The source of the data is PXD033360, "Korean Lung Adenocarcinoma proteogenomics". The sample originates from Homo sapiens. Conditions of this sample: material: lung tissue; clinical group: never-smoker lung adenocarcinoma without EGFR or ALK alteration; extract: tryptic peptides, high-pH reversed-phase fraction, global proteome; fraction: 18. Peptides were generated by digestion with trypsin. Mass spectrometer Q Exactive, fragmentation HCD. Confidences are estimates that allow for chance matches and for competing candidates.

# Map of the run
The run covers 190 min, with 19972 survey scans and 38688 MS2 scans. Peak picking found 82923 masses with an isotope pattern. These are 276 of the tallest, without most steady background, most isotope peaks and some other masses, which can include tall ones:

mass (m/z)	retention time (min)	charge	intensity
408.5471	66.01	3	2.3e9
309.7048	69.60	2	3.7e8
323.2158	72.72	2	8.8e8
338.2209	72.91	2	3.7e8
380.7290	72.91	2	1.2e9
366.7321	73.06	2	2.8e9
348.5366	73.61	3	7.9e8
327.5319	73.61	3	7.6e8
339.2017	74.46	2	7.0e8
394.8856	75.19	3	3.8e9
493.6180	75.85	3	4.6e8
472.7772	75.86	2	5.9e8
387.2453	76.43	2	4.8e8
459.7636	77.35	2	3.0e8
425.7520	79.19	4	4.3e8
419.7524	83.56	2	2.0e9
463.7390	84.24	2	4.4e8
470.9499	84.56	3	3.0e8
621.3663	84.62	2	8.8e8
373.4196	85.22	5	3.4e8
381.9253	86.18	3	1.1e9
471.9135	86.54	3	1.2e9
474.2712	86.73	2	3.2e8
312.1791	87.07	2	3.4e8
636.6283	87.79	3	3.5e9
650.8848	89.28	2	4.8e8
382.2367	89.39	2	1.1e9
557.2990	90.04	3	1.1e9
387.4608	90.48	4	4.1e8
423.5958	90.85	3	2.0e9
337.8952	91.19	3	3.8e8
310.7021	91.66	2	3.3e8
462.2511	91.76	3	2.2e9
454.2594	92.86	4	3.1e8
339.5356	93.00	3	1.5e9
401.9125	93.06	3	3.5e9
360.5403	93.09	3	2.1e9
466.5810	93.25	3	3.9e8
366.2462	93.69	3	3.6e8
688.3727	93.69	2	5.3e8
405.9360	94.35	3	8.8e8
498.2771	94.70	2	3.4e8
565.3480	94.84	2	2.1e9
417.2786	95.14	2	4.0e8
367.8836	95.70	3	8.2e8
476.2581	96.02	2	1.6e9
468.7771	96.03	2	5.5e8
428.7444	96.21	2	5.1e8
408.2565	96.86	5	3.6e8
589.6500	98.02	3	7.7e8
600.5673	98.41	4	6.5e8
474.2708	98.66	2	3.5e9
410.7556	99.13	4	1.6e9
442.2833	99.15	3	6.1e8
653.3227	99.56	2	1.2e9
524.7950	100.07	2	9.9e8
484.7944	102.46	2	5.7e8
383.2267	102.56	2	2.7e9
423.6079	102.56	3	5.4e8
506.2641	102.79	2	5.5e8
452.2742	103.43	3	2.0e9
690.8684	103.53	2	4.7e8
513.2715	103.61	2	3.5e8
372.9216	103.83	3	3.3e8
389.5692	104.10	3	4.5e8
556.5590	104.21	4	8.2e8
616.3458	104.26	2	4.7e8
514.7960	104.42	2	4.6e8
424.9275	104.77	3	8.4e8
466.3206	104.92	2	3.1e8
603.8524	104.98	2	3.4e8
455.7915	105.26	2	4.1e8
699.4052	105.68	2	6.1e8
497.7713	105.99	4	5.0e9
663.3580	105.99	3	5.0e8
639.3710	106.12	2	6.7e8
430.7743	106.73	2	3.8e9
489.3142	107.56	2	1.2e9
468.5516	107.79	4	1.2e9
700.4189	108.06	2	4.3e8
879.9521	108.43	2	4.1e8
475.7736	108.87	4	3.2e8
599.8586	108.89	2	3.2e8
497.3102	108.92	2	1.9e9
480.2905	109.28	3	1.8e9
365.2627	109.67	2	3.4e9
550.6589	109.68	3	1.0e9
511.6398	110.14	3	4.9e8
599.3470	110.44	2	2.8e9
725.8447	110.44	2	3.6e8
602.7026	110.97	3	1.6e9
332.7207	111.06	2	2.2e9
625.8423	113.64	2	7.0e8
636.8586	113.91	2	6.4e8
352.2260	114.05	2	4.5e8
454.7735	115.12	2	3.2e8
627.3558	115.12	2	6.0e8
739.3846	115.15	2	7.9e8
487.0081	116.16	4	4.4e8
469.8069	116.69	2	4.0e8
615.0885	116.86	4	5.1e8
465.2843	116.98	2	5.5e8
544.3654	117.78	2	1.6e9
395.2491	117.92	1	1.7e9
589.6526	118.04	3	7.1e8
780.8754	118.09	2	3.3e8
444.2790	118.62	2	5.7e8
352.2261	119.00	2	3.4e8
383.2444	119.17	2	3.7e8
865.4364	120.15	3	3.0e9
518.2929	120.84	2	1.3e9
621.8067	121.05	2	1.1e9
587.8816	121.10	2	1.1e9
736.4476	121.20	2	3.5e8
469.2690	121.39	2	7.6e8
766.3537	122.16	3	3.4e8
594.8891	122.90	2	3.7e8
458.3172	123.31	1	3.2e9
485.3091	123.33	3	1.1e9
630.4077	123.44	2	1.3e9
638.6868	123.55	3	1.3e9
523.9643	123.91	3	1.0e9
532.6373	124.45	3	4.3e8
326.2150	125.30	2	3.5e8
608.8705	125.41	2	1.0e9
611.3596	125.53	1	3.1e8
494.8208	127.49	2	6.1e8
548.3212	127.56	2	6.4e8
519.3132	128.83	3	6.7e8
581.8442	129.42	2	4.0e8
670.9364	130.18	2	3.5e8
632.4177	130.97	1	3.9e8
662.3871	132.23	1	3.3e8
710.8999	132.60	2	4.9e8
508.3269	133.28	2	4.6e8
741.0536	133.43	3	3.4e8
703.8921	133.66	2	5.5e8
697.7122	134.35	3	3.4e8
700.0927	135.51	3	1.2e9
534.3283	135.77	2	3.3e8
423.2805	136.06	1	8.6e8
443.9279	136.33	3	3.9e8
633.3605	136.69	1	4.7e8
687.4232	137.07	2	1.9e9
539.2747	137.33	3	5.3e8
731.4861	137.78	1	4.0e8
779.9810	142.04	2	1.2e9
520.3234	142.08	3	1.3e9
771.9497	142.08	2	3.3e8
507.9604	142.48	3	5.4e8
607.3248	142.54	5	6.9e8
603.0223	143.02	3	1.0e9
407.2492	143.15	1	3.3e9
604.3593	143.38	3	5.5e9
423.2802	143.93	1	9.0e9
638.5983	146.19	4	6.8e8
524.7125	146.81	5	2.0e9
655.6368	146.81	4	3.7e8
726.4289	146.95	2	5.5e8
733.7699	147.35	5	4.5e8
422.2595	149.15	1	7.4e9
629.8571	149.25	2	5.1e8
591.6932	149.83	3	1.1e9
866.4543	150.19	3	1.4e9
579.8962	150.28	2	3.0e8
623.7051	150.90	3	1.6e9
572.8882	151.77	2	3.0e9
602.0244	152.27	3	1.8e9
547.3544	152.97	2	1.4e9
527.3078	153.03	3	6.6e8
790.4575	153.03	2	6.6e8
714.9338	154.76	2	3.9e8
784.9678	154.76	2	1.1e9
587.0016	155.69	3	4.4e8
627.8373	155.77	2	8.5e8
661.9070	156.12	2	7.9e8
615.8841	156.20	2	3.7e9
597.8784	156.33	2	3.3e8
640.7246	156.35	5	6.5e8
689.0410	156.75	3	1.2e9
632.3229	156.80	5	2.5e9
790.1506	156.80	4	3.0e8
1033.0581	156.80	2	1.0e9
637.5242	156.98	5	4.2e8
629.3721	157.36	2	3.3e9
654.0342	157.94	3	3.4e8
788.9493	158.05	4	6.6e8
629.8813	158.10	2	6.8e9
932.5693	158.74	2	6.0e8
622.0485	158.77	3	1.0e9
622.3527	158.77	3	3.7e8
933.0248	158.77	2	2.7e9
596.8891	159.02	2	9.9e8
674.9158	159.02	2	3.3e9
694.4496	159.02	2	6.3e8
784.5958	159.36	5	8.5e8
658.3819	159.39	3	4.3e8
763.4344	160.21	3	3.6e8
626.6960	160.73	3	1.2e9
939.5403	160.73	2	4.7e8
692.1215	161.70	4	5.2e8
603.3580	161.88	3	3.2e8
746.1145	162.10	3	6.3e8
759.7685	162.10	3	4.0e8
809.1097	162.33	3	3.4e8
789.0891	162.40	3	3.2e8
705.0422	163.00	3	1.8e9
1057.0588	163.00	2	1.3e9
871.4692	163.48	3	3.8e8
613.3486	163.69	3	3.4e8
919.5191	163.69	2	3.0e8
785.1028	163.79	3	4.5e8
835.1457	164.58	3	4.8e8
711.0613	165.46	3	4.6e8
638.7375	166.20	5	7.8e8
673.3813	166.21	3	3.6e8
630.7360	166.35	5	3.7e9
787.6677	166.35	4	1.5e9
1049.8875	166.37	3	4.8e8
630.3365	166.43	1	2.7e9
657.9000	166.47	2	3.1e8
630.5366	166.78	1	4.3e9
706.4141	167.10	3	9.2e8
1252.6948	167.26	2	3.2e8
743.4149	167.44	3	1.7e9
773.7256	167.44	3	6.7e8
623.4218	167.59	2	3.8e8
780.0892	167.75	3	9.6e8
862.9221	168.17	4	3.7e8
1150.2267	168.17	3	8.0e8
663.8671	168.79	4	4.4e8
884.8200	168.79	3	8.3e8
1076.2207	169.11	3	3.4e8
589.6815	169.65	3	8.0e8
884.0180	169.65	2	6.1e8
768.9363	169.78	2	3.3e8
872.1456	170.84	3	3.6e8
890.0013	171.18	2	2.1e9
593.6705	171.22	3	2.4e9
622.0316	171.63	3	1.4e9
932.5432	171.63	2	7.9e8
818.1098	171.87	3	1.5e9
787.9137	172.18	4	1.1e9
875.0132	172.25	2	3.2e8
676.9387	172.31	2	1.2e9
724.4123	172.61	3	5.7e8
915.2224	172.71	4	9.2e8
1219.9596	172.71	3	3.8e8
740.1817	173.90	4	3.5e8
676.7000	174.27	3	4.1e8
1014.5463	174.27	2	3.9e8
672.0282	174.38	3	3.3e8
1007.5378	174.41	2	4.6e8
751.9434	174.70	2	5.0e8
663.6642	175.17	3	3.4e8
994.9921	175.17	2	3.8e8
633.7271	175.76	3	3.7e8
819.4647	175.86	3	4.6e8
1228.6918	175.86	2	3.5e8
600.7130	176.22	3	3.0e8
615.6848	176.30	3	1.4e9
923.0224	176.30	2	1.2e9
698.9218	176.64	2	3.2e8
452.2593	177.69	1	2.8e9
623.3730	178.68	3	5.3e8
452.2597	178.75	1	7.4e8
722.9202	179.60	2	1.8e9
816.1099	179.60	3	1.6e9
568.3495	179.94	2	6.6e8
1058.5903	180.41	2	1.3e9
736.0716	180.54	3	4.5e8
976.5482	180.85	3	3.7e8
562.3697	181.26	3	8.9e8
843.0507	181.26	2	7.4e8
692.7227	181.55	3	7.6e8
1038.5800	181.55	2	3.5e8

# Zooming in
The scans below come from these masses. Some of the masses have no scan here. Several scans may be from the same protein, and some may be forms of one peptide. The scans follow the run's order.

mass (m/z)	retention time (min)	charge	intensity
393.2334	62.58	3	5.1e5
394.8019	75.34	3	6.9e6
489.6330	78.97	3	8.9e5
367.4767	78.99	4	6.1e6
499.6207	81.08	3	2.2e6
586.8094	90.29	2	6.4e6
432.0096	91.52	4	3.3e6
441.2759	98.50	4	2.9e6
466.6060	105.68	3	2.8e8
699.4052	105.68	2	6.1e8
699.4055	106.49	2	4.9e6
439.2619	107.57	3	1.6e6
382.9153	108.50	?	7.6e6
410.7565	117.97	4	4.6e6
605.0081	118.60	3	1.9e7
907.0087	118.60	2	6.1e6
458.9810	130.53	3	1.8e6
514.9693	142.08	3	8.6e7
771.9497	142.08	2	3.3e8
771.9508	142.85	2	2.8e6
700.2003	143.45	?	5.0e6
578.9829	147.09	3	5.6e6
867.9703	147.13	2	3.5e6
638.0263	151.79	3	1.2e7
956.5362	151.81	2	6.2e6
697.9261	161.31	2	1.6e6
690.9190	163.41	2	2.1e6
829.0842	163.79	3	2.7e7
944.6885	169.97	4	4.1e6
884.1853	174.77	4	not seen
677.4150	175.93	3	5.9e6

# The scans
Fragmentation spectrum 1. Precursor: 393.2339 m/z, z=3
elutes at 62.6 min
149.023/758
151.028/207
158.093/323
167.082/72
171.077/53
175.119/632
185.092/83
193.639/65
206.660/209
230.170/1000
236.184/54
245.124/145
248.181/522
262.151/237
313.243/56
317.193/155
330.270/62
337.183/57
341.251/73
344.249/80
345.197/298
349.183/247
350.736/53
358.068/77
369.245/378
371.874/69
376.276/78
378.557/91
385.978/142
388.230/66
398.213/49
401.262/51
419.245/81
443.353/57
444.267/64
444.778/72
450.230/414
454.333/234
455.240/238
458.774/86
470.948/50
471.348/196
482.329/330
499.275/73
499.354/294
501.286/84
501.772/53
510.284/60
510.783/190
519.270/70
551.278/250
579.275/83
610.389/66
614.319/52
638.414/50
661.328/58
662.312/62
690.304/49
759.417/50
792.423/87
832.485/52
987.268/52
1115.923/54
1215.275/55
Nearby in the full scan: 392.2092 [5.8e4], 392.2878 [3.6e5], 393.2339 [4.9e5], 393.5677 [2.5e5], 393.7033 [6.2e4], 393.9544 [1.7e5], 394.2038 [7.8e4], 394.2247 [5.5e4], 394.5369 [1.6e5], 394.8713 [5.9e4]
Ranking: {"(tmt)-RLQTTSSR": 0.99}
Source protein: GRAM domain-containing protein 4 (GRAMD4, Q6IC98)
Peak identities: 158.093 -> y1-NH3, 175.119 -> y1, 193.639 -> b1^2, 230.170 -> cleaved tag, 245.124 -> y2-NH3, 262.151 -> y2, 349.183 -> y3, 450.230 -> y4, 458.774 -> b6^2, 482.329 -> b2-NH3, 499.354 -> b2, 551.278 -> y5, 610.389 -> b3-NH3, 661.328 -> y6-H2O, 662.312 -> y6-NH3, 792.423 -> y7

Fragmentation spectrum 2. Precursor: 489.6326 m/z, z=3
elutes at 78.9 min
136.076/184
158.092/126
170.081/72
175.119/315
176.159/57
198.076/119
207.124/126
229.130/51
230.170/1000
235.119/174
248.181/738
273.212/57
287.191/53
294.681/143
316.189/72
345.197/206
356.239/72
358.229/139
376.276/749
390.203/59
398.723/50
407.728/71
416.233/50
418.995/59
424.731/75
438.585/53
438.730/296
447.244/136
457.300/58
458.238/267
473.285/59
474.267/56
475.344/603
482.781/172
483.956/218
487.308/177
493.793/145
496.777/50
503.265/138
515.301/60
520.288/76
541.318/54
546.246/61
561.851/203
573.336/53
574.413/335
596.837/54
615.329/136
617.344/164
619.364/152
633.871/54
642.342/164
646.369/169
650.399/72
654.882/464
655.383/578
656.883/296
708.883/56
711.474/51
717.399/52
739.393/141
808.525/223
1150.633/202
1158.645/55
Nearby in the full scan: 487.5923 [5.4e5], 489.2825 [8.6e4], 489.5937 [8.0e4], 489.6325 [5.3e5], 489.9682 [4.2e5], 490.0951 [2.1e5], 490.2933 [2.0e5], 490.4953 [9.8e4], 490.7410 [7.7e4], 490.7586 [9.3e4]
Ranking: {"(tmt)-DASRPHVVK(tmt)": 0.99}
Source protein: Growth factor receptor-bound protein 7 (GRB7, Q14451)
Peak identities: 230.170 -> cleaved tag, 345.197 -> b1, 356.239 -> y4^2, 376.276 -> y1, 416.233 -> b2, 438.730 -> b6-NH3^2, 447.244 -> b6^2, 475.344 -> y2, 483.956 -> p-NH3^3, 496.777 -> b7^2, 503.265 -> b3, 561.851 -> y8^2, 574.413 -> y3, 642.342 -> b4-NH3, 711.474 -> y4, 739.393 -> b5-NH3, 808.525 -> y5

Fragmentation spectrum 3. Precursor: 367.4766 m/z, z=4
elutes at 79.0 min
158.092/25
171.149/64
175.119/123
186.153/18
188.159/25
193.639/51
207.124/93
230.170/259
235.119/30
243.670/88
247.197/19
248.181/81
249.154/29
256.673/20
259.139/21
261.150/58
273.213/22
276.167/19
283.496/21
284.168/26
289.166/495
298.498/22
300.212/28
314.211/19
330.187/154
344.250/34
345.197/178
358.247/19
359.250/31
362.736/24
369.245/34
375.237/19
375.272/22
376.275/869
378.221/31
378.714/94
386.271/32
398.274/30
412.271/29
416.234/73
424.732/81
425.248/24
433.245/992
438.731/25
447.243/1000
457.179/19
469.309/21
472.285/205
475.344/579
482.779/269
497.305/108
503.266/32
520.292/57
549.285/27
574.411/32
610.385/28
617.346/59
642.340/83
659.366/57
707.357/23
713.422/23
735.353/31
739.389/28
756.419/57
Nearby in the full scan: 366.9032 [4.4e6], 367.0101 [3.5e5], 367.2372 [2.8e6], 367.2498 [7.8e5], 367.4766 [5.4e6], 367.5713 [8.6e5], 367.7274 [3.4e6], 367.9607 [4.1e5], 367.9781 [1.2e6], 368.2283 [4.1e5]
The same neutral mass as scan 2, in a different charge state and at about the same time. Shared peaks include that scan's b1, b2, b3, b6^2, y1, y2 and y3.
Ranking: {"(tmt)-DASRPHVVK(tmt)": 0.99}
Source protein: Growth factor receptor-bound protein 7 (GRB7, Q14451)
Peak identities: 207.124 -> int(PH-CO), 230.170 -> cleaved tag, 235.119 -> int(PH), 298.498 -> b6^3, 330.187 -> b4^2, 345.197 -> b1, 359.250 -> y1-NH3, 376.275 -> y1, 378.714 -> b5^2, 416.234 -> b2, 438.731 -> b6-NH3^2, 447.243 -> b6^2, 475.344 -> y2, 503.266 -> b3, 574.411 -> y3, 642.340 -> b4-NH3, 659.366 -> b4, 739.389 -> b5-NH3, 756.419 -> b5

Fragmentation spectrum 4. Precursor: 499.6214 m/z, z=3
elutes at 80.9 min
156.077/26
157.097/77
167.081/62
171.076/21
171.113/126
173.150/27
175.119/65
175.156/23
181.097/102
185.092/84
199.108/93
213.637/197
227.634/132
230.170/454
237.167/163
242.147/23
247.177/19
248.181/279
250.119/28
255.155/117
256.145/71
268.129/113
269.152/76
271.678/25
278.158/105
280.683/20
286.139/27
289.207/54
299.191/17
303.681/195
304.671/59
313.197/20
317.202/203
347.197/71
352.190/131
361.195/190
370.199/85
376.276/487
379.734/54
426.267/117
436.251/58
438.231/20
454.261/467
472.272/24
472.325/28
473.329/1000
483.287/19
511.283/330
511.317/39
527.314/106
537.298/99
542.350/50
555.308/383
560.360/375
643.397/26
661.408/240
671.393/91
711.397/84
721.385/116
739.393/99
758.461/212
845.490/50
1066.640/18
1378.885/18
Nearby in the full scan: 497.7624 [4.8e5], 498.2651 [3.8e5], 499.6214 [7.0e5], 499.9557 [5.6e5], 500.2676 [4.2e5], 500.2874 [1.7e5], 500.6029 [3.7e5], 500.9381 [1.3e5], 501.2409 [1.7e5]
Ranking: {"(tmt)-SHTPSPTSPK(tmt)": 0.99}
Source protein: Adenylyl cyclase-associated protein 2 (CAP2, P40123)
Peak identities: 157.097 -> int(PS-CO), 167.081 -> int(PS-H2O), 171.113 -> int(TP-CO), 181.097 -> int(TP-H2O), 185.092 -> int(PS), 199.108 -> int(TP), 227.634 -> b2^2, 230.170 -> cleaved tag, 237.167 -> y2^2, 268.129 -> int(TPS-H2O), 269.152 -> b3-H2O^2, 271.678 -> y3-H2O^2, 278.158 -> b3^2, 280.683 -> y3^2, 286.139 -> int(TPS), 289.207 -> a1, 317.202 -> b1, 361.195 -> b5-H2O^2, 370.199 -> b5^2, 376.276 -> y1, 379.734 -> y5^2, 426.267 -> a2, 436.251 -> b2-H2O, 454.261 -> b2, 473.329 -> y2, 527.314 -> a3, 537.298 -> b3-H2O, 542.350 -> y3-H2O, 555.308 -> b3, 560.360 -> y3, 643.397 -> y4-H2O, 661.408 -> y4, 711.397 -> a5, 721.385 -> b5-H2O, 739.393 -> b5, 758.461 -> y5, 845.490 -> y6

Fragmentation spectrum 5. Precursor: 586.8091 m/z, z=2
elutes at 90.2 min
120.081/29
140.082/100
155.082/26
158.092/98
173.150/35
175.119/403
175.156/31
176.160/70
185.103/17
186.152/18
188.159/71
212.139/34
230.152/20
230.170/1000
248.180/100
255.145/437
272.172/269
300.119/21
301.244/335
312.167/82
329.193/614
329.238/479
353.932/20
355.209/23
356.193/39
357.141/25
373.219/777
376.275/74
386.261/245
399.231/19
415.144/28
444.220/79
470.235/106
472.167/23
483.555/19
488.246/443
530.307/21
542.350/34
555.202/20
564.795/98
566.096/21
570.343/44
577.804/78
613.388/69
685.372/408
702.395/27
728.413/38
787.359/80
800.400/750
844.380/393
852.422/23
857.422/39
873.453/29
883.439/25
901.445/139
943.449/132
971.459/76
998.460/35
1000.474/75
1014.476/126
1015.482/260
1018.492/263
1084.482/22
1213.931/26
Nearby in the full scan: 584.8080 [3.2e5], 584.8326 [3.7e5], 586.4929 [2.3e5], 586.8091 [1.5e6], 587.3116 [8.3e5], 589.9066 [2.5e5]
Ranking: {"(tmt)-VGPSDDTPR": 0.99}
Source protein: Phosphoinositide 3-kinase regulatory subunit 4 (PIK3R4, Q99570)
Peak identities: 155.082 -> int(GP), 158.092 -> y1-NH3, 175.119 -> y1, 230.170 -> cleaved tag, 255.145 -> y2-NH3, 272.172 -> y2, 300.119 -> int(PSD), 301.244 -> a1, 329.238 -> b1, 355.209 -> y3-H2O, 356.193 -> y3-NH3, 357.141 -> int(GPSD), 373.219 -> y3, 386.261 -> b2, 415.144 -> int(PSDD), 470.235 -> y4-H2O, 488.246 -> y4, 542.350 -> a4, 570.343 -> b4, 577.804 -> p-H2O^2, 685.372 -> b5, 787.359 -> y7, 800.400 -> b6, 844.380 -> y8, 873.453 -> a7, 883.439 -> b7-H2O, 901.445 -> b7

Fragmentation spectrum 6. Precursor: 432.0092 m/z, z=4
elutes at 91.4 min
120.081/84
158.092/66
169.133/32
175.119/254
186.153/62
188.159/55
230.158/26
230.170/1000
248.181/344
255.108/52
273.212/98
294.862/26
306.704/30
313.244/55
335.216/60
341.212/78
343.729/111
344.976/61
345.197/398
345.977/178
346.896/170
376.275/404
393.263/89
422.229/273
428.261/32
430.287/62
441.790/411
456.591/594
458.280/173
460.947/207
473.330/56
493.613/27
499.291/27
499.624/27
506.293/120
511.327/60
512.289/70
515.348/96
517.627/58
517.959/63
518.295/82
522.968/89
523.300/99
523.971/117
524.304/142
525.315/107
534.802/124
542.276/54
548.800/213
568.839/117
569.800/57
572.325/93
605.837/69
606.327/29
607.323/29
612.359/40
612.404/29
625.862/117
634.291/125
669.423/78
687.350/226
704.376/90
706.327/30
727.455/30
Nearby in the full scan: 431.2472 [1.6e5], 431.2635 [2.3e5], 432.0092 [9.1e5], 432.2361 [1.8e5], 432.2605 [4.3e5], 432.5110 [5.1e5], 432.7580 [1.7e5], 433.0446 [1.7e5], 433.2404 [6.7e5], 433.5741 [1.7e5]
Ranking: {"(tmt)-DLNDRPVGPRK(tmt)": 0.99}
Source protein: RNA-binding protein 12B (RBM12B, Q8IXT5)
Peak identities: 230.170 -> cleaved tag, 294.862 -> y6^3, 306.704 -> y3-NH3^2, 335.216 -> y4-NH3^2, 343.729 -> y4^2, 345.197 -> b1, 346.896 -> y7^3, 376.275 -> y1, 393.263 -> y5^2, 422.229 -> b5^2, 430.287 -> a2, 441.790 -> y6^2, 458.280 -> b2, 460.947 -> y10^3, 511.327 -> y7-NH3^2, 515.348 -> y2-NH3, 548.800 -> b8^2, 568.839 -> y8-NH3^2, 572.325 -> b3, 612.404 -> y3-NH3, 625.862 -> y9-NH3^2, 669.423 -> y4-NH3, 687.350 -> b4

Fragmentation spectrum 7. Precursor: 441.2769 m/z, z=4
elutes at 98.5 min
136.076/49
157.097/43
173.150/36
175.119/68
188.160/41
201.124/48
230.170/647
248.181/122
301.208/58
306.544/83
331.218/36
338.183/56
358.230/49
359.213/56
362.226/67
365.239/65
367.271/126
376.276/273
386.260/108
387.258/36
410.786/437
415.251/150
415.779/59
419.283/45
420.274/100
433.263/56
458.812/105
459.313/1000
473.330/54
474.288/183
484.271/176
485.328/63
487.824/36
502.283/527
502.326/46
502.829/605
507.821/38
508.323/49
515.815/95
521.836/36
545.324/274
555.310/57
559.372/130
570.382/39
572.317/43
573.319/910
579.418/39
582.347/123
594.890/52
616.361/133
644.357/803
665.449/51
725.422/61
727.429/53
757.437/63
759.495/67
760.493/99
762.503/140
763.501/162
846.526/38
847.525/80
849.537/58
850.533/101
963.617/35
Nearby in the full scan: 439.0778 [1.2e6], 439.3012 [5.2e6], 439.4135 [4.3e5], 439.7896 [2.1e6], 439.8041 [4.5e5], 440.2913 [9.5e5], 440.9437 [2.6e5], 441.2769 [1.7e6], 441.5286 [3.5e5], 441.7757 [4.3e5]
Ranking: {"(tmt)-AGGSAALSPSK(tmt)K(tmt) as its M+1 isotope": 0.99}
Source protein: Histone H1.10 (H1-10, Q92522)
Peak identities: 201.124 -> int(LS), 230.170 -> cleaved tag, 301.208 -> b1, 306.544 -> y4^3, 358.230 -> b2, 367.271 -> y2^2, 376.276 -> y1, 387.258 -> a3, 410.786 -> y3^2, 415.251 -> b3, 459.313 -> y4^2, 474.288 -> a4, 484.271 -> b4-H2O, 502.283 -> b4, 502.829 -> y5^2, 545.324 -> a5, 555.310 -> b5-H2O, 559.372 -> y6^2, 573.319 -> b5, 594.890 -> y7^2, 616.361 -> a6, 644.357 -> b6, 757.437 -> b7

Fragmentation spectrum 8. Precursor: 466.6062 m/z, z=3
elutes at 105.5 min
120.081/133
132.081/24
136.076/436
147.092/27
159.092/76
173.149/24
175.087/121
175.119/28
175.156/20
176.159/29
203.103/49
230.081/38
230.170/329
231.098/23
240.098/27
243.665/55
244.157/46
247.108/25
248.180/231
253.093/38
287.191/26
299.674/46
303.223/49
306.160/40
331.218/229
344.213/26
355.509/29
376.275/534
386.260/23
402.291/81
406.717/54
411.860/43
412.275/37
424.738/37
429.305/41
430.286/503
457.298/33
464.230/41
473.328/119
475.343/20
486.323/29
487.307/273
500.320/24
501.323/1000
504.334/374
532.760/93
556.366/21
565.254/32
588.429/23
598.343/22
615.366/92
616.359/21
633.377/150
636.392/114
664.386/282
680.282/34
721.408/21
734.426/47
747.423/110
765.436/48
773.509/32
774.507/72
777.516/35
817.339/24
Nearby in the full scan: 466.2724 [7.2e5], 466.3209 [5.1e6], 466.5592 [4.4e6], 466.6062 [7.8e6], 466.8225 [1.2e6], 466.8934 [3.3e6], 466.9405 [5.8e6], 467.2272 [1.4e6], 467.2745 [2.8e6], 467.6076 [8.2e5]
Ranking: {"(tmt)-TVAYTEQK(tmt)": 0.99}
Source protein: Protein disulfide-isomerase A3 (PDIA3, P30101)
Peak identities: 136.076 -> imm Y, 203.103 -> int(TE-CO), 230.170 -> cleaved tag, 231.098 -> int(TE), 244.157 -> y2-NH3^2, 303.223 -> a1, 331.218 -> b1, 376.275 -> y1, 402.291 -> a2, 412.275 -> b2-H2O, 430.286 -> b2, 473.328 -> a3, 486.323 -> y2-H2O, 487.307 -> y2-NH3, 501.323 -> b3, 504.334 -> y2, 615.366 -> y3-H2O, 633.377 -> y3, 636.392 -> a4, 664.386 -> b4, 734.426 -> y4, 747.423 -> b5-H2O, 765.436 -> b5

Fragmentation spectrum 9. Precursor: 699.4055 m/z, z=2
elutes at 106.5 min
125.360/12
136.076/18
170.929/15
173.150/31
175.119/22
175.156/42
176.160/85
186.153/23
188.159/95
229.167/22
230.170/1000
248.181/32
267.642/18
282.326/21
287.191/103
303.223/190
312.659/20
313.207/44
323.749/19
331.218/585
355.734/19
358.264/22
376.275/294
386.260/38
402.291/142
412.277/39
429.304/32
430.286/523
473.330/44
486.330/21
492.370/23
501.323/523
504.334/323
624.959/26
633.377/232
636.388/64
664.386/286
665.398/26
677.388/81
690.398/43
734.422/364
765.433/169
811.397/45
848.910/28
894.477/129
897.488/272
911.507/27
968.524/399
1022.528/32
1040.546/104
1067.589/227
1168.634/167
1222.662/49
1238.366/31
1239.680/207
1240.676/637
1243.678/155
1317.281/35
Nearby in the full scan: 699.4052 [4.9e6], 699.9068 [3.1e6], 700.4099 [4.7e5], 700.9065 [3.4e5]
The same neutral mass as scan 8, in a different charge state. The peaks in common include scan 8's b2, b3, b4, b5, y1, y2, y3 and y4.
Ranking: {"(tmt)-TVAYTEQK(tmt)": 0.99}
Source protein: Protein disulfide-isomerase A3 (PDIA3, P30101)
Peak identities: 136.076 -> imm Y, 230.170 -> cleaved tag, 303.223 -> a1, 331.218 -> b1, 358.264 -> y1-H2O, 376.275 -> y1, 402.291 -> a2, 412.277 -> b2-H2O, 430.286 -> b2, 473.330 -> a3, 501.323 -> b3, 504.334 -> y2, 633.377 -> y3, 636.388 -> a4, 664.386 -> b4, 690.398 -> p-H2O^2, 734.422 -> y4, 765.433 -> b5, 894.477 -> b6, 897.488 -> y5, 968.524 -> y6, 1022.528 -> b7, 1067.589 -> y7

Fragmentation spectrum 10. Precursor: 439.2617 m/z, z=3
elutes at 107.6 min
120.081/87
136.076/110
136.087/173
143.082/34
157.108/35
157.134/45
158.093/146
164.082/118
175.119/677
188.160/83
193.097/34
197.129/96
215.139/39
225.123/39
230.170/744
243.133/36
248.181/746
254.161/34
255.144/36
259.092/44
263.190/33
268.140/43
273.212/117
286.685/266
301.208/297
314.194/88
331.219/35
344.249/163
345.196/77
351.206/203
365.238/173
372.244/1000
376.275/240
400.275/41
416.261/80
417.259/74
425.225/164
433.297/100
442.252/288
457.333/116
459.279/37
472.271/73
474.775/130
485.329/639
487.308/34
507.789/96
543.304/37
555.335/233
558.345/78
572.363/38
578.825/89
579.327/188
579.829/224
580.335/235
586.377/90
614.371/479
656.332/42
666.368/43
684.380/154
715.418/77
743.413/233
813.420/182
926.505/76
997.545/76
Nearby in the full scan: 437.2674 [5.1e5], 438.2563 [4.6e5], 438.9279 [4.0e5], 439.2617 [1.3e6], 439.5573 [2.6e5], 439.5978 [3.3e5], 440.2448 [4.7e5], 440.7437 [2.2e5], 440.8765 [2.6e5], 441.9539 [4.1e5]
Ranking: {"(tmt)-AALEELQRR as its M+1 isotope": 0.99}
Source protein: Gamma-tubulin complex component 3 (TUBGCP3, Q96CW5)
Peak identities: 157.108 -> y1-H2O, 158.093 -> y1-NH3, 175.119 -> y1, 215.139 -> int(LE-CO), 225.123 -> int(LE-H2O), 230.170 -> cleaved tag, 243.133 -> int(LE), 259.092 -> int(EE), 273.212 -> a1, 286.685 -> y4^2, 301.208 -> b1, 314.194 -> y2-NH3, 331.219 -> y2, 344.249 -> a2, 351.206 -> y5^2, 372.244 -> b2, 442.252 -> y3-NH3, 457.333 -> a3, 459.279 -> y3, 472.271 -> y7^2, 485.329 -> b3, 507.789 -> y8^2, 555.335 -> y4-NH3, 572.363 -> y4, 586.377 -> a4, 614.371 -> b4, 684.380 -> y5-NH3, 715.418 -> a5, 743.413 -> b5, 813.420 -> y6-NH3, 926.505 -> y7-NH3, 997.545 -> y8-NH3

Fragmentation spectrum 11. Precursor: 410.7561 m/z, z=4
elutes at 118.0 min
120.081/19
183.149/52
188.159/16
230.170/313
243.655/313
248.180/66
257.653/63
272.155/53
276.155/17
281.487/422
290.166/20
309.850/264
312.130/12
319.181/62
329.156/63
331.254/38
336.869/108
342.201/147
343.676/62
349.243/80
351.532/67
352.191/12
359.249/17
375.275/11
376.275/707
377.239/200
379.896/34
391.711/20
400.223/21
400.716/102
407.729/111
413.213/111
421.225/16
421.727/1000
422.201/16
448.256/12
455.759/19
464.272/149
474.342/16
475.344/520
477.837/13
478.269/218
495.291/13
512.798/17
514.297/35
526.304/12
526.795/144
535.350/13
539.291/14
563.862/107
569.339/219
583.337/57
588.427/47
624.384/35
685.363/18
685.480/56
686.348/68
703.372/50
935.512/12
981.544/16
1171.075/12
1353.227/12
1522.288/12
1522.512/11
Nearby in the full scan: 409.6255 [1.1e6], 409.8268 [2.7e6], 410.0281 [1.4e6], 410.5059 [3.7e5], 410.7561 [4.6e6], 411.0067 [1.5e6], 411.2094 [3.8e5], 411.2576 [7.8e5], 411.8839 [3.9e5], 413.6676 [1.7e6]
Ranking: {"(tmt)-FHGDRIPIVK(tmt)": 0.99}
Source protein: Beta-1,3-glucosyltransferase (B3GLCT, Q6Y288)
Peak identities: 120.081 -> imm F, 230.170 -> cleaved tag, 257.653 -> b2^2, 281.487 -> b5^3, 319.181 -> b6^3, 329.156 -> int(GDR), 343.676 -> b4^2, 349.243 -> a1, 351.532 -> b7^3, 359.249 -> y1-NH3, 376.275 -> y1, 377.239 -> b1, 413.213 -> b5-NH3^2, 421.727 -> b5^2, 475.344 -> y2, 477.837 -> y6^2, 478.269 -> b6^2, 514.297 -> b2, 526.795 -> b7^2, 535.350 -> y7^2, 563.862 -> y8^2, 583.337 -> b8^2, 588.427 -> y3, 685.480 -> y4, 686.348 -> b4

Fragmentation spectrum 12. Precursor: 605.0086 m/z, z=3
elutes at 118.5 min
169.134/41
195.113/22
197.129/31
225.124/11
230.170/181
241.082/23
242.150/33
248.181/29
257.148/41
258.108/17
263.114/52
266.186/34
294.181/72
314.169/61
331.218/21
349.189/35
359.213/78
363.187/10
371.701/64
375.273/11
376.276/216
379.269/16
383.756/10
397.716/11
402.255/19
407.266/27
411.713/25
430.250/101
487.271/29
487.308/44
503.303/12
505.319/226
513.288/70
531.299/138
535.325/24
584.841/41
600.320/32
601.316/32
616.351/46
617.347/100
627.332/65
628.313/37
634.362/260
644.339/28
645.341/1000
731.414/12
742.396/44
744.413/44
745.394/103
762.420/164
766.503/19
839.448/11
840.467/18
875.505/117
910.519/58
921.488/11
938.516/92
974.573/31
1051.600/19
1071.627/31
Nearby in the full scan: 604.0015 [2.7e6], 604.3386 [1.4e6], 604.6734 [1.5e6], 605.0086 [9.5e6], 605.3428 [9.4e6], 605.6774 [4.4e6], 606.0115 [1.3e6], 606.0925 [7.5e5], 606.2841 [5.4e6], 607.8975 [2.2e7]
Ranking: {"(tmt)-EATNPPVIQEEK(tmt)": 0.99}
Source protein: Protein disulfide-isomerase A3 (PDIA3, P30101)
Peak identities: 169.134 -> int(PV-CO), 195.113 -> int(PP), 197.129 -> int(PV), 230.170 -> cleaved tag, 242.150 -> int(IQ), 258.108 -> int(QE), 294.181 -> int(PPV), 331.218 -> a1, 359.213 -> b1, 376.276 -> y1, 402.255 -> a2, 407.266 -> int(PPVI), 430.250 -> b2, 487.308 -> y2-H2O, 503.303 -> a3, 505.319 -> y2, 513.288 -> b3-H2O, 531.299 -> b3, 535.325 -> int(PPVIQ), 584.841 -> y8^2, 616.351 -> y3-H2O, 617.347 -> a4, 627.332 -> b4-H2O, 628.313 -> b4-NH3, 634.362 -> y3, 645.341 -> b4, 742.396 -> b5, 744.413 -> y4-H2O, 745.394 -> y4-NH3, 762.420 -> y4, 839.448 -> b6, 875.505 -> y5, 910.519 -> a7, 921.488 -> b7-NH3, 938.516 -> b7, 974.573 -> y6, 1051.600 -> b8, 1071.627 -> y7

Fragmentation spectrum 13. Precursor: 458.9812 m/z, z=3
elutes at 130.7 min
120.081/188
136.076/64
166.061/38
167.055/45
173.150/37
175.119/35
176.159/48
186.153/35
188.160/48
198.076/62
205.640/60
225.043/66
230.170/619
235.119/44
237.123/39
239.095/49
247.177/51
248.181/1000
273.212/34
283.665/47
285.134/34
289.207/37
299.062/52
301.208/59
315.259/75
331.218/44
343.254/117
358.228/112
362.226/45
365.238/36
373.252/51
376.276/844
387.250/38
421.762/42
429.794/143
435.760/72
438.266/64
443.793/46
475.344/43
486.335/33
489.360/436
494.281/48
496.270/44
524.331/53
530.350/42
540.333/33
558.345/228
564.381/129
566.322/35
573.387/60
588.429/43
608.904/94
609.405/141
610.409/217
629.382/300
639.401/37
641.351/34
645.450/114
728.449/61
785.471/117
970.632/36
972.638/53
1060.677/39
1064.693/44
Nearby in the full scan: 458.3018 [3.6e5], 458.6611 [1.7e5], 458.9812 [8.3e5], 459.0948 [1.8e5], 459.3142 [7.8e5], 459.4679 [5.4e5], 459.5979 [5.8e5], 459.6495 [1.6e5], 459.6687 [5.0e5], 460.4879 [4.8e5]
Ranking: none found

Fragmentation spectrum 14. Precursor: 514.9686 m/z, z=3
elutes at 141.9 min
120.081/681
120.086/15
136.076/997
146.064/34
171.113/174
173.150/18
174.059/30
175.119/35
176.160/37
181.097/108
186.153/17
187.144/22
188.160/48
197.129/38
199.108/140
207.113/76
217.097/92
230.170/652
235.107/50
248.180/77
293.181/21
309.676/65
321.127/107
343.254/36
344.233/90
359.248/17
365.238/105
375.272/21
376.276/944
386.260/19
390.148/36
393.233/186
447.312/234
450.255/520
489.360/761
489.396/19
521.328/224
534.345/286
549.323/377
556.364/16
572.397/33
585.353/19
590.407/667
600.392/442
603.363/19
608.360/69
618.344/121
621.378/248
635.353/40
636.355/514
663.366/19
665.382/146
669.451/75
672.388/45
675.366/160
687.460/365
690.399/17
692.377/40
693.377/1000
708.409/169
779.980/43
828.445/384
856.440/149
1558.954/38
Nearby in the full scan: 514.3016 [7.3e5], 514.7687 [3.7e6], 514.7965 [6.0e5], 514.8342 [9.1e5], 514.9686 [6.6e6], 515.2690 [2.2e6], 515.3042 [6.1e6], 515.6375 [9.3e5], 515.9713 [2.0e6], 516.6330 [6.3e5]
Ranking: {"(tmt)-YGVSGYPTLK(tmt)": 0.99}
Source protein: Protein disulfide-isomerase A3 (PDIA3, P30101)
Peak identities: 136.076 -> imm Y, 171.113 -> int(PT-CO), 181.097 -> int(PT-H2O), 199.108 -> int(PT), 230.170 -> cleaved tag, 344.233 -> y4^2, 359.248 -> y1-NH3, 365.238 -> a1, 376.276 -> y1, 393.233 -> b1, 450.255 -> b2, 489.360 -> y2, 521.328 -> a3, 549.323 -> b3, 572.397 -> y3-H2O, 590.407 -> y3, 608.360 -> a4, 618.344 -> b4-H2O, 636.355 -> b4, 665.382 -> a5, 669.451 -> y4-H2O, 675.366 -> b5-H2O, 687.460 -> y4, 693.377 -> b5, 828.445 -> a6, 856.440 -> b6

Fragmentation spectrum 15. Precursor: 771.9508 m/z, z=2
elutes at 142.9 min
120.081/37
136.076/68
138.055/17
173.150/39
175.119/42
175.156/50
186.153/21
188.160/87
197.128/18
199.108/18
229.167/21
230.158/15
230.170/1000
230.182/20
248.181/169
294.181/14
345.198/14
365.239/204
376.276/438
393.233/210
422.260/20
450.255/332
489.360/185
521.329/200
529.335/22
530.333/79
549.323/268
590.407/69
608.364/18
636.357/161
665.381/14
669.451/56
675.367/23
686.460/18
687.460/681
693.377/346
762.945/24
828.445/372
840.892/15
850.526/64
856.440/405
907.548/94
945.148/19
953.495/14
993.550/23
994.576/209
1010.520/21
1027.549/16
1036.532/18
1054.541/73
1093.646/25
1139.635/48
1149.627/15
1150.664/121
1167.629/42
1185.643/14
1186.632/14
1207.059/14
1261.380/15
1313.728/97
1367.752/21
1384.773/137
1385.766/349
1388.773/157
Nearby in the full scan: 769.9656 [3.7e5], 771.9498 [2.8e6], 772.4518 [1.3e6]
The same neutral mass as scan 14, at another charge. Recurring here: that scan's b3, b4, b5, b6, y1, y2, y3 and y4.
Ranking: {"(tmt)-YGVSGYPTLK(tmt)": 0.99}
Source protein: Protein disulfide-isomerase A3 (PDIA3, P30101)
Peak identities: 136.076 -> imm Y, 199.108 -> int(PT), 230.170 -> cleaved tag, 365.239 -> a1, 376.276 -> y1, 393.233 -> b1, 422.260 -> a2, 450.255 -> b2, 489.360 -> y2, 521.329 -> a3, 549.323 -> b3, 590.407 -> y3, 608.364 -> a4, 636.357 -> b4, 665.381 -> a5, 669.451 -> y4-H2O, 675.367 -> b5-H2O, 687.460 -> y4, 693.377 -> b5, 762.945 -> p-H2O^2, 828.445 -> a6, 850.526 -> y5, 856.440 -> b6, 907.548 -> y6, 953.495 -> b7, 994.576 -> y7, 1036.532 -> b8-H2O, 1054.541 -> b8, 1093.646 -> y8, 1139.635 -> a9, 1150.664 -> y9, 1167.629 -> b9

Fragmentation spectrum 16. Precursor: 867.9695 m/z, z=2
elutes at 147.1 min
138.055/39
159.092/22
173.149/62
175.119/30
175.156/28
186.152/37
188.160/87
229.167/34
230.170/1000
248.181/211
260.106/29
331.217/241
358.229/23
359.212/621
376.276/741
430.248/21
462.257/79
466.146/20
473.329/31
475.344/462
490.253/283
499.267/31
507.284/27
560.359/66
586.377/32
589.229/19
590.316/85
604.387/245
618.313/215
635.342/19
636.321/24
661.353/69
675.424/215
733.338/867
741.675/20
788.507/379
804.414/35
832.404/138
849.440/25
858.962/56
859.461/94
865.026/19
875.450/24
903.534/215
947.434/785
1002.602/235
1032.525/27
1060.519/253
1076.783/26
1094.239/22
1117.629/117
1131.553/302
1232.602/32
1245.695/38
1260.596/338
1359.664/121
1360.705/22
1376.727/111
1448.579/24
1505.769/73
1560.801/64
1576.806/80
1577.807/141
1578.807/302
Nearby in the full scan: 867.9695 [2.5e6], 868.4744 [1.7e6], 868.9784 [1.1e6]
Ranking: {"(tmt)-EMQDVDLAEVK(tmt)": 0.99}
Source protein: Protein NDRG1 (NDRG1, Q92597)
Peak identities: 230.170 -> cleaved tag, 260.106 -> int(MQ), 331.217 -> a1, 359.212 -> b1, 376.276 -> y1, 462.257 -> a2, 475.344 -> y2, 490.253 -> b2, 586.377 -> y3-H2O, 590.316 -> a3, 604.387 -> y3, 618.313 -> b3, 675.424 -> y4, 733.338 -> b4, 788.507 -> y5, 804.414 -> a5, 832.404 -> b5, 858.962 -> p-H2O^2, 859.461 -> p-NH3^2, 903.534 -> y6, 947.434 -> b6, 1002.602 -> y7, 1032.525 -> a7, 1060.519 -> b7, 1117.629 -> y8, 1131.553 -> b8, 1232.602 -> a9, 1245.695 -> y9, 1260.596 -> b9, 1359.664 -> b10, 1376.727 -> y10

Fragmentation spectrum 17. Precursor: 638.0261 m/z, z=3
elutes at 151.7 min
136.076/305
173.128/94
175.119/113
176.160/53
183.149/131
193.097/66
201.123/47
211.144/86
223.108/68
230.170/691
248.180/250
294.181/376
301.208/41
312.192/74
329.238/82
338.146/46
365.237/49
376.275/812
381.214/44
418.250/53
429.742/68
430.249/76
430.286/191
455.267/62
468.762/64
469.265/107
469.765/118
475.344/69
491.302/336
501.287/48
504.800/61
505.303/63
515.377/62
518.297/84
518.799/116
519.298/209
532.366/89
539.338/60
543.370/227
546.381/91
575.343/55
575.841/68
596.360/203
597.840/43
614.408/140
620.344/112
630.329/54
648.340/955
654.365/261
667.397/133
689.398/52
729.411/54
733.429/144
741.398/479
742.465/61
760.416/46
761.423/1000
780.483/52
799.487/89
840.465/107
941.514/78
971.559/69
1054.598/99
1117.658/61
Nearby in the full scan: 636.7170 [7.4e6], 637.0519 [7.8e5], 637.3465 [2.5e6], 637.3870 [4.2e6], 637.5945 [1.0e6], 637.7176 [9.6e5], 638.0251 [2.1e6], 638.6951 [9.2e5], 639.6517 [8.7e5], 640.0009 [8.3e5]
Ranking: {"(tmt)-STTELPLTVSYDK(tmt)": 0.99}
Source protein: Lipid scramblase CLPTM1L (CLPTM1L, Q96KA5)
Peak identities: 136.076 -> imm Y, 173.128 -> int(TV-CO), 183.149 -> int(LP-CO), 201.123 -> int(TV), 211.144 -> int(LP), 230.170 -> cleaved tag, 294.181 -> int(PLT-H2O), 312.192 -> int(PLT), 376.275 -> y1, 418.250 -> b2, 491.302 -> y2, 501.287 -> b3-H2O, 518.799 -> y7-H2O^2, 519.298 -> b3, 620.344 -> a4, 630.329 -> b4-H2O, 648.340 -> b4, 654.365 -> y3, 733.429 -> a5, 741.398 -> y4, 761.423 -> b5, 840.465 -> y5, 941.514 -> y6, 971.559 -> b7, 1054.598 -> y7

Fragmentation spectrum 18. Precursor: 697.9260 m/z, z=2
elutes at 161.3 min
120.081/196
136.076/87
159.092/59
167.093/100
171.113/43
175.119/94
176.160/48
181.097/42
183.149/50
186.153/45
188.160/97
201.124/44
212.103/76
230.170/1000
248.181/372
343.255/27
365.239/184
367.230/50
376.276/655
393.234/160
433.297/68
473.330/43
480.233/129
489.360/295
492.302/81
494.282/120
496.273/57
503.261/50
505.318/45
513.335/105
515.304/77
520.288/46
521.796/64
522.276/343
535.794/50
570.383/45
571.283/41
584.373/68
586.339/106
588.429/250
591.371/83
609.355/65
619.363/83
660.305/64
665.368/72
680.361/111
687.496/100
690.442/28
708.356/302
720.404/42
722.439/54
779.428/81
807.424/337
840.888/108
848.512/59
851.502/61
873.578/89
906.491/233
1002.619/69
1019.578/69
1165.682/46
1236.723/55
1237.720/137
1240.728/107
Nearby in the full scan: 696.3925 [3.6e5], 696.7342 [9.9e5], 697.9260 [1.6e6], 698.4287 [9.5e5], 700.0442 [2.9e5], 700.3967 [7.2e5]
Ranking: {"(tmt)-YEWVVIK(tmt)": 0.99}
Source protein: TBC1 domain family member 24 (TBC1D24, Q9ULP9)
Peak identities: 136.076 -> imm Y, 159.092 -> imm W, 230.170 -> cleaved tag, 365.239 -> a1, 376.276 -> y1, 393.234 -> b1, 489.360 -> y2, 494.282 -> a2, 522.276 -> b2, 588.429 -> y3, 680.361 -> a3, 687.496 -> y4, 708.356 -> b3, 779.428 -> a4, 807.424 -> b4, 873.578 -> y5, 906.491 -> b5, 1002.619 -> y6, 1019.578 -> b6
Probably mixed in: (tmt)-YVVVTGITPTPLGEGK(tmt), 3+, precursor 697.08. Ions: 433.297 -> y2, 492.302 -> b2, 591.371 -> b3, 619.363 -> y4, 690.442 -> b4, 848.512 -> b6

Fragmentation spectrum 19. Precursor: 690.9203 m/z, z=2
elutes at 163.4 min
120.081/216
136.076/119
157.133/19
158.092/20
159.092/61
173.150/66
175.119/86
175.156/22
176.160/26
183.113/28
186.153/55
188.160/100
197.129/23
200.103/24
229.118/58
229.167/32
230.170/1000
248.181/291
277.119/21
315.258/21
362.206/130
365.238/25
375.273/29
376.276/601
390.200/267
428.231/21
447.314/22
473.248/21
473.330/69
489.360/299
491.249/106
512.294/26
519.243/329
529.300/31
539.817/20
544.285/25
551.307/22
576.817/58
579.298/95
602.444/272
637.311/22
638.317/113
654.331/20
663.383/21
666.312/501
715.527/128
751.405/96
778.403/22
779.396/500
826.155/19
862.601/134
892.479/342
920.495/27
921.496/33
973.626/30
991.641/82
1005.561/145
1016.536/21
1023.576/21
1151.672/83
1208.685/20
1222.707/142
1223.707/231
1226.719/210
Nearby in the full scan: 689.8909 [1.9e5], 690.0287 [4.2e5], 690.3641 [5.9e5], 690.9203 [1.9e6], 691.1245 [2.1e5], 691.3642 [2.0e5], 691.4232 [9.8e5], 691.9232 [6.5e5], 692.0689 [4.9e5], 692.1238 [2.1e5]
Ranking: {"(tmt)-C(cam)EFLLLK(tmt)": 0.99}
Source protein: Isoform Sp100-C of Nuclear autoantigen Sp-100 (SP100, P23497-4) (or a close relative)
Peak identities: 120.081 -> imm F, 230.170 -> cleaved tag, 277.119 -> int(EF), 362.206 -> a1, 376.276 -> y1, 390.200 -> b1, 489.360 -> y2, 491.249 -> a2, 519.243 -> b2, 602.444 -> y3, 638.317 -> a3, 666.312 -> b3, 715.527 -> y4, 751.405 -> a4, 779.396 -> b4, 862.601 -> y5, 892.479 -> b5, 973.626 -> y6-H2O, 991.641 -> y6, 1005.561 -> b6

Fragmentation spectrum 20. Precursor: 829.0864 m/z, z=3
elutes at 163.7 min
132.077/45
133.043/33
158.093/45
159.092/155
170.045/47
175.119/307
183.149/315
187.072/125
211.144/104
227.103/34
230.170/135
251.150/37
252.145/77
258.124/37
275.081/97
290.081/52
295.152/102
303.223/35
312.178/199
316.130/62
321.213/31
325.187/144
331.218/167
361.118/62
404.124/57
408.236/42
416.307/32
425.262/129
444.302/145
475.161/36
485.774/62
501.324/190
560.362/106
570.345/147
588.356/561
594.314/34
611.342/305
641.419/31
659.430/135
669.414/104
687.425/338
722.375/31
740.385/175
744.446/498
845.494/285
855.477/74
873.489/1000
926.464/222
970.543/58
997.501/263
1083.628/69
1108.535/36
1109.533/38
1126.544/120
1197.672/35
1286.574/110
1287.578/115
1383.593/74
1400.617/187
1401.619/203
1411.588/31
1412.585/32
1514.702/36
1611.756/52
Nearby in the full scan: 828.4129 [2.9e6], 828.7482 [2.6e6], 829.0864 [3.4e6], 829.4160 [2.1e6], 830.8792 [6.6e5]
Ranking: no confident match

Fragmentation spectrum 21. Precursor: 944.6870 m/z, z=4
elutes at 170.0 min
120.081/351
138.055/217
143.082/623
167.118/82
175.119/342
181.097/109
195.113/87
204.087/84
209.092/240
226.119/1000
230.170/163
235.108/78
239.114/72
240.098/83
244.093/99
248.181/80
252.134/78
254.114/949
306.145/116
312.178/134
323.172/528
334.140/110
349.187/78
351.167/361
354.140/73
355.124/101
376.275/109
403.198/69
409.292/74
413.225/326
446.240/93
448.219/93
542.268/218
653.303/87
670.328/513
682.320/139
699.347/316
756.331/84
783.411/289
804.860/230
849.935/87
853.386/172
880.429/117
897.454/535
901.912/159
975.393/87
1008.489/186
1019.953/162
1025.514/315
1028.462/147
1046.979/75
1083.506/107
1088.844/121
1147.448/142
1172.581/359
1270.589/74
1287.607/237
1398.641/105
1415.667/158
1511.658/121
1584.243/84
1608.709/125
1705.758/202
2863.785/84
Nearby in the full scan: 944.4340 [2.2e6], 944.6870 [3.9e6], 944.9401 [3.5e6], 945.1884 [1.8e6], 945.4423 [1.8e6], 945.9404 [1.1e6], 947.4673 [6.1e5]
Ranking: {"(ac)-M(ox)QPPPPGPLGDC(cam)LRDWEDLQQDFQNIQETHR": 0.90}
Source protein: Transmembrane protein 120A (TMEM120A, Q9BXJ8)
Peak identities: 120.081 -> imm F, 175.119 -> y1, 252.134 -> int(PPG), 254.114 -> b2-CH4SO, 312.178 -> y2, 323.172 -> int(QPP), 349.187 -> int(PPPG), 351.167 -> b3-CH4SO, 413.225 -> y3, 446.240 -> int(PPPPG), 448.219 -> b4-CH4SO, 542.268 -> y4, 653.303 -> y5-NH3, 670.328 -> y5, 699.347 -> b7-CH4SO, 783.411 -> y6, 880.429 -> y7-NH3, 897.454 -> y7, 1008.489 -> y8-NH3, 1025.514 -> y8, 1088.844 -> y27^3, 1172.581 -> y9, 1270.589 -> y10-NH3, 1287.607 -> y10, 1398.641 -> y11-NH3, 1415.667 -> y11, 1584.243 -> y26^2

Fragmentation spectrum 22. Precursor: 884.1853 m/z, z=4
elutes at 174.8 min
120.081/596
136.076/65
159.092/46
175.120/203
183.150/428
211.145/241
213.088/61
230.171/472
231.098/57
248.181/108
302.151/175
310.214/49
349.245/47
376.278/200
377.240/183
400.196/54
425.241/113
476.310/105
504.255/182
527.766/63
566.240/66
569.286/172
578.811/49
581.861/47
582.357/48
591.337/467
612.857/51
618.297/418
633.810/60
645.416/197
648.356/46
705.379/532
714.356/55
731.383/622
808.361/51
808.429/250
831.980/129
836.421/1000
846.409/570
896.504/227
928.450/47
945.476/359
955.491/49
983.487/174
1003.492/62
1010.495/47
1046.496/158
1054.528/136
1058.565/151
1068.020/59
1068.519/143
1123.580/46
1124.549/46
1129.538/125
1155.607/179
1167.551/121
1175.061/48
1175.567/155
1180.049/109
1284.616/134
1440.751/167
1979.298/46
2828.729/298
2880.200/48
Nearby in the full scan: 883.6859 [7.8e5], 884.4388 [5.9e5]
Ranking: {"(tmt)-FVDGGMFATELEYMRDPSTPLVDLNSNQR as its M+2 isotope": 0.99}
Source protein: Phosphoinositide 3-kinase regulatory subunit 4 (PIK3R4, Q99570)
Peak identities: 120.081 -> imm F, 136.076 -> imm Y, 175.120 -> y1, 183.150 -> int(PL-CO), 211.145 -> int(PL), 213.088 -> int(DP), 230.171 -> cleaved tag, 231.098 -> int(TE), 310.214 -> int(PLV), 349.245 -> a1, 377.240 -> b1, 400.196 -> y3-NH3, 425.241 -> int(PLVD), 476.310 -> b2, 504.255 -> y4, 566.240 -> int(YMRD), 591.337 -> b3, 618.297 -> y5, 648.356 -> b4, 705.379 -> b5, 714.356 -> y6-NH3, 731.383 -> y6, 808.429 -> a6, 836.421 -> b6, 846.409 -> y7, 928.450 -> y8-NH3, 945.476 -> y8, 955.491 -> a7, 983.487 -> b7, 1003.492 -> y17^2, 1046.496 -> b16^2, 1054.528 -> b8, 1058.565 -> y9, 1068.020 -> y18^2, 1068.519 -> y18^2 iso1, 1124.549 -> y19^2, 1129.538 -> b18-H2O^2, 1155.607 -> y10, 1180.049 -> b19-H2O^2, 1284.616 -> b10, 1440.751 -> y13

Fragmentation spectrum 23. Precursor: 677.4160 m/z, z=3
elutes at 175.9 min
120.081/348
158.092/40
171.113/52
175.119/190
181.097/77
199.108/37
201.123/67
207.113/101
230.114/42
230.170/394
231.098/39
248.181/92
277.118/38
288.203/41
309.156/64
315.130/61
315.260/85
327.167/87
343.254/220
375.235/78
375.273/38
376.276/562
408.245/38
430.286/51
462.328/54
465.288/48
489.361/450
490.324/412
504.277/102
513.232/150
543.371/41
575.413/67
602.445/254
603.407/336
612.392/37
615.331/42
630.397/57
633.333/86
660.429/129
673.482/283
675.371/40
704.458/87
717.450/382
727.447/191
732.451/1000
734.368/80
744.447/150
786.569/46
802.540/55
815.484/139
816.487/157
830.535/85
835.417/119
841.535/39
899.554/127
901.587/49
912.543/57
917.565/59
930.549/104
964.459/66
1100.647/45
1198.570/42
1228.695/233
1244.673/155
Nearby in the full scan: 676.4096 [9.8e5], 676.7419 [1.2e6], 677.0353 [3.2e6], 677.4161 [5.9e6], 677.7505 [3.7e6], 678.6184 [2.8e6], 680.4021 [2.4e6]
Ranking: {"(tmt)-LFLEPTQADIALLK(tmt)": 0.99}
Source protein: Apolipoprotein(a) (LPA, P08519)
Peak identities: 120.081 -> imm F, 171.113 -> int(PT-CO), 181.097 -> int(PT-H2O), 199.108 -> int(PT), 230.114 -> int(TQ), 230.170 -> cleaved tag, 309.156 -> int(PTQ-H2O), 315.130 -> int(QAD), 315.260 -> a1, 327.167 -> int(PTQ), 343.254 -> b1, 376.276 -> y1, 462.328 -> a2, 489.361 -> y2, 490.324 -> b2, 513.232 -> int(PTQAD), 575.413 -> a3, 602.445 -> y3, 603.407 -> b3, 673.482 -> y4, 704.458 -> a4, 732.451 -> b4, 786.569 -> y5, 901.587 -> y6, 912.543 -> b6-H2O, 930.549 -> b6, 1244.673 -> b9
Probably mixed in: (tmt)-LFIGGLSFETTEESLR, 3+, precursor 676.70. Ions: 175.119 -> y1, 288.203 -> y2, 375.235 -> y3, 504.277 -> y4, 660.429 -> b4, 717.450 -> b5, 734.368 -> y6, 830.535 -> b6, 835.417 -> y7, 917.565 -> b7, 964.459 -> y8

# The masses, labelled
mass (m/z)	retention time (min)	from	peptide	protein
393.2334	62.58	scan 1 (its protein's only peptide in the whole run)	(tmt)-RLQTTSSR	GRAMD4 (rests on one peptide)
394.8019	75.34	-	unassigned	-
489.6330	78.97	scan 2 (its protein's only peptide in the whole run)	(tmt)-DASRPHVVK(tmt)	GRB7 (rests on one peptide)
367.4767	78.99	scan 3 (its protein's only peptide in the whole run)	(tmt)-DASRPHVVK(tmt)	GRB7 (rests on one peptide)
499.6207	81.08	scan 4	(tmt)-SHTPSPTSPK(tmt)	CAP2
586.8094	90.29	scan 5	(tmt)-VGPSDDTPR	PIK3R4
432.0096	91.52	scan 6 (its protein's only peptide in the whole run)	(tmt)-DLNDRPVGPRK(tmt)	RBM12B (rests on one peptide)
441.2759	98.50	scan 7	(tmt)-AGGSAALSPSK(tmt)K(tmt) as its M+1 isotope	H1-10
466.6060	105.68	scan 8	(tmt)-TVAYTEQK(tmt)	PDIA3
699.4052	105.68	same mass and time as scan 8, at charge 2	(tmt)-TVAYTEQK(tmt)	PDIA3
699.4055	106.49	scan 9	(tmt)-TVAYTEQK(tmt)	PDIA3
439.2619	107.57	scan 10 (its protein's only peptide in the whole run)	(tmt)-AALEELQRR as its M+1 isotope	TUBGCP3 (rests on one peptide)
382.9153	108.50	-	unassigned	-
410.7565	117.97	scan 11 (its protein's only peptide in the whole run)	(tmt)-FHGDRIPIVK(tmt)	B3GLCT (rests on one peptide)
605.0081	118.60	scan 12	(tmt)-EATNPPVIQEEK(tmt)	PDIA3
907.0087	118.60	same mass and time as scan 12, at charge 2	(tmt)-EATNPPVIQEEK(tmt)	PDIA3
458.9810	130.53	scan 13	unassigned	-
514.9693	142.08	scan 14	(tmt)-YGVSGYPTLK(tmt)	PDIA3
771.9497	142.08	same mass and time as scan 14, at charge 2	(tmt)-YGVSGYPTLK(tmt)	PDIA3
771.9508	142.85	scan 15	(tmt)-YGVSGYPTLK(tmt)	PDIA3
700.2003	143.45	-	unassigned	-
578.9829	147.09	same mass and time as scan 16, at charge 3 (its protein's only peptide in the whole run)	(tmt)-EMQDVDLAEVK(tmt)	NDRG1 (rests on one peptide)
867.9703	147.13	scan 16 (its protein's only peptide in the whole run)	(tmt)-EMQDVDLAEVK(tmt)	NDRG1 (rests on one peptide)
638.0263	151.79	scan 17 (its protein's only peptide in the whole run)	(tmt)-STTELPLTVSYDK(tmt)	CLPTM1L (rests on one peptide)
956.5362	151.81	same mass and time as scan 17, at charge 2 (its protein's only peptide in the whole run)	(tmt)-STTELPLTVSYDK(tmt)	CLPTM1L (rests on one peptide)
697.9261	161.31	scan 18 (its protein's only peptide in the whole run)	(tmt)-YEWVVIK(tmt)	TBC1D24 (rests on one peptide)
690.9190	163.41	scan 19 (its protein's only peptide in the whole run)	(tmt)-C(cam)EFLLLK(tmt)	SP100 (or a close relative) (rests on one peptide)
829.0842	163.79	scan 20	unassigned	-
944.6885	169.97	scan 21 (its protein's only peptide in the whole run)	(ac)-M(ox)QPPPPGPLGDC(cam)LRDWEDLQQDFQNIQETHR	TMEM120A (rests on one peptide)
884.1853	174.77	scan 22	(tmt)-FVDGGMFATELEYMRDPSTPLVDLNSNQR as its M+2 isotope	PIK3R4
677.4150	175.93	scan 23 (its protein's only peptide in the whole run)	(tmt)-LFLEPTQADIALLK(tmt)	LPA (rests on one peptide)

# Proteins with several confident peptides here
- Scans 5 and 22: 2 peptides of Phosphoinositide 3-kinase regulatory subunit 4 (PIK3R4, Q99570). These scans cover residues 202-230 and 1310-1318 of its 1358 residues.
- Scans 8, 9, 12, 14 and 15: 3 peptides of Protein disulfide-isomerase A3 (PDIA3, P30101). These scans cover residues 95-104, 219-226 and 483-494 of its 505 residues.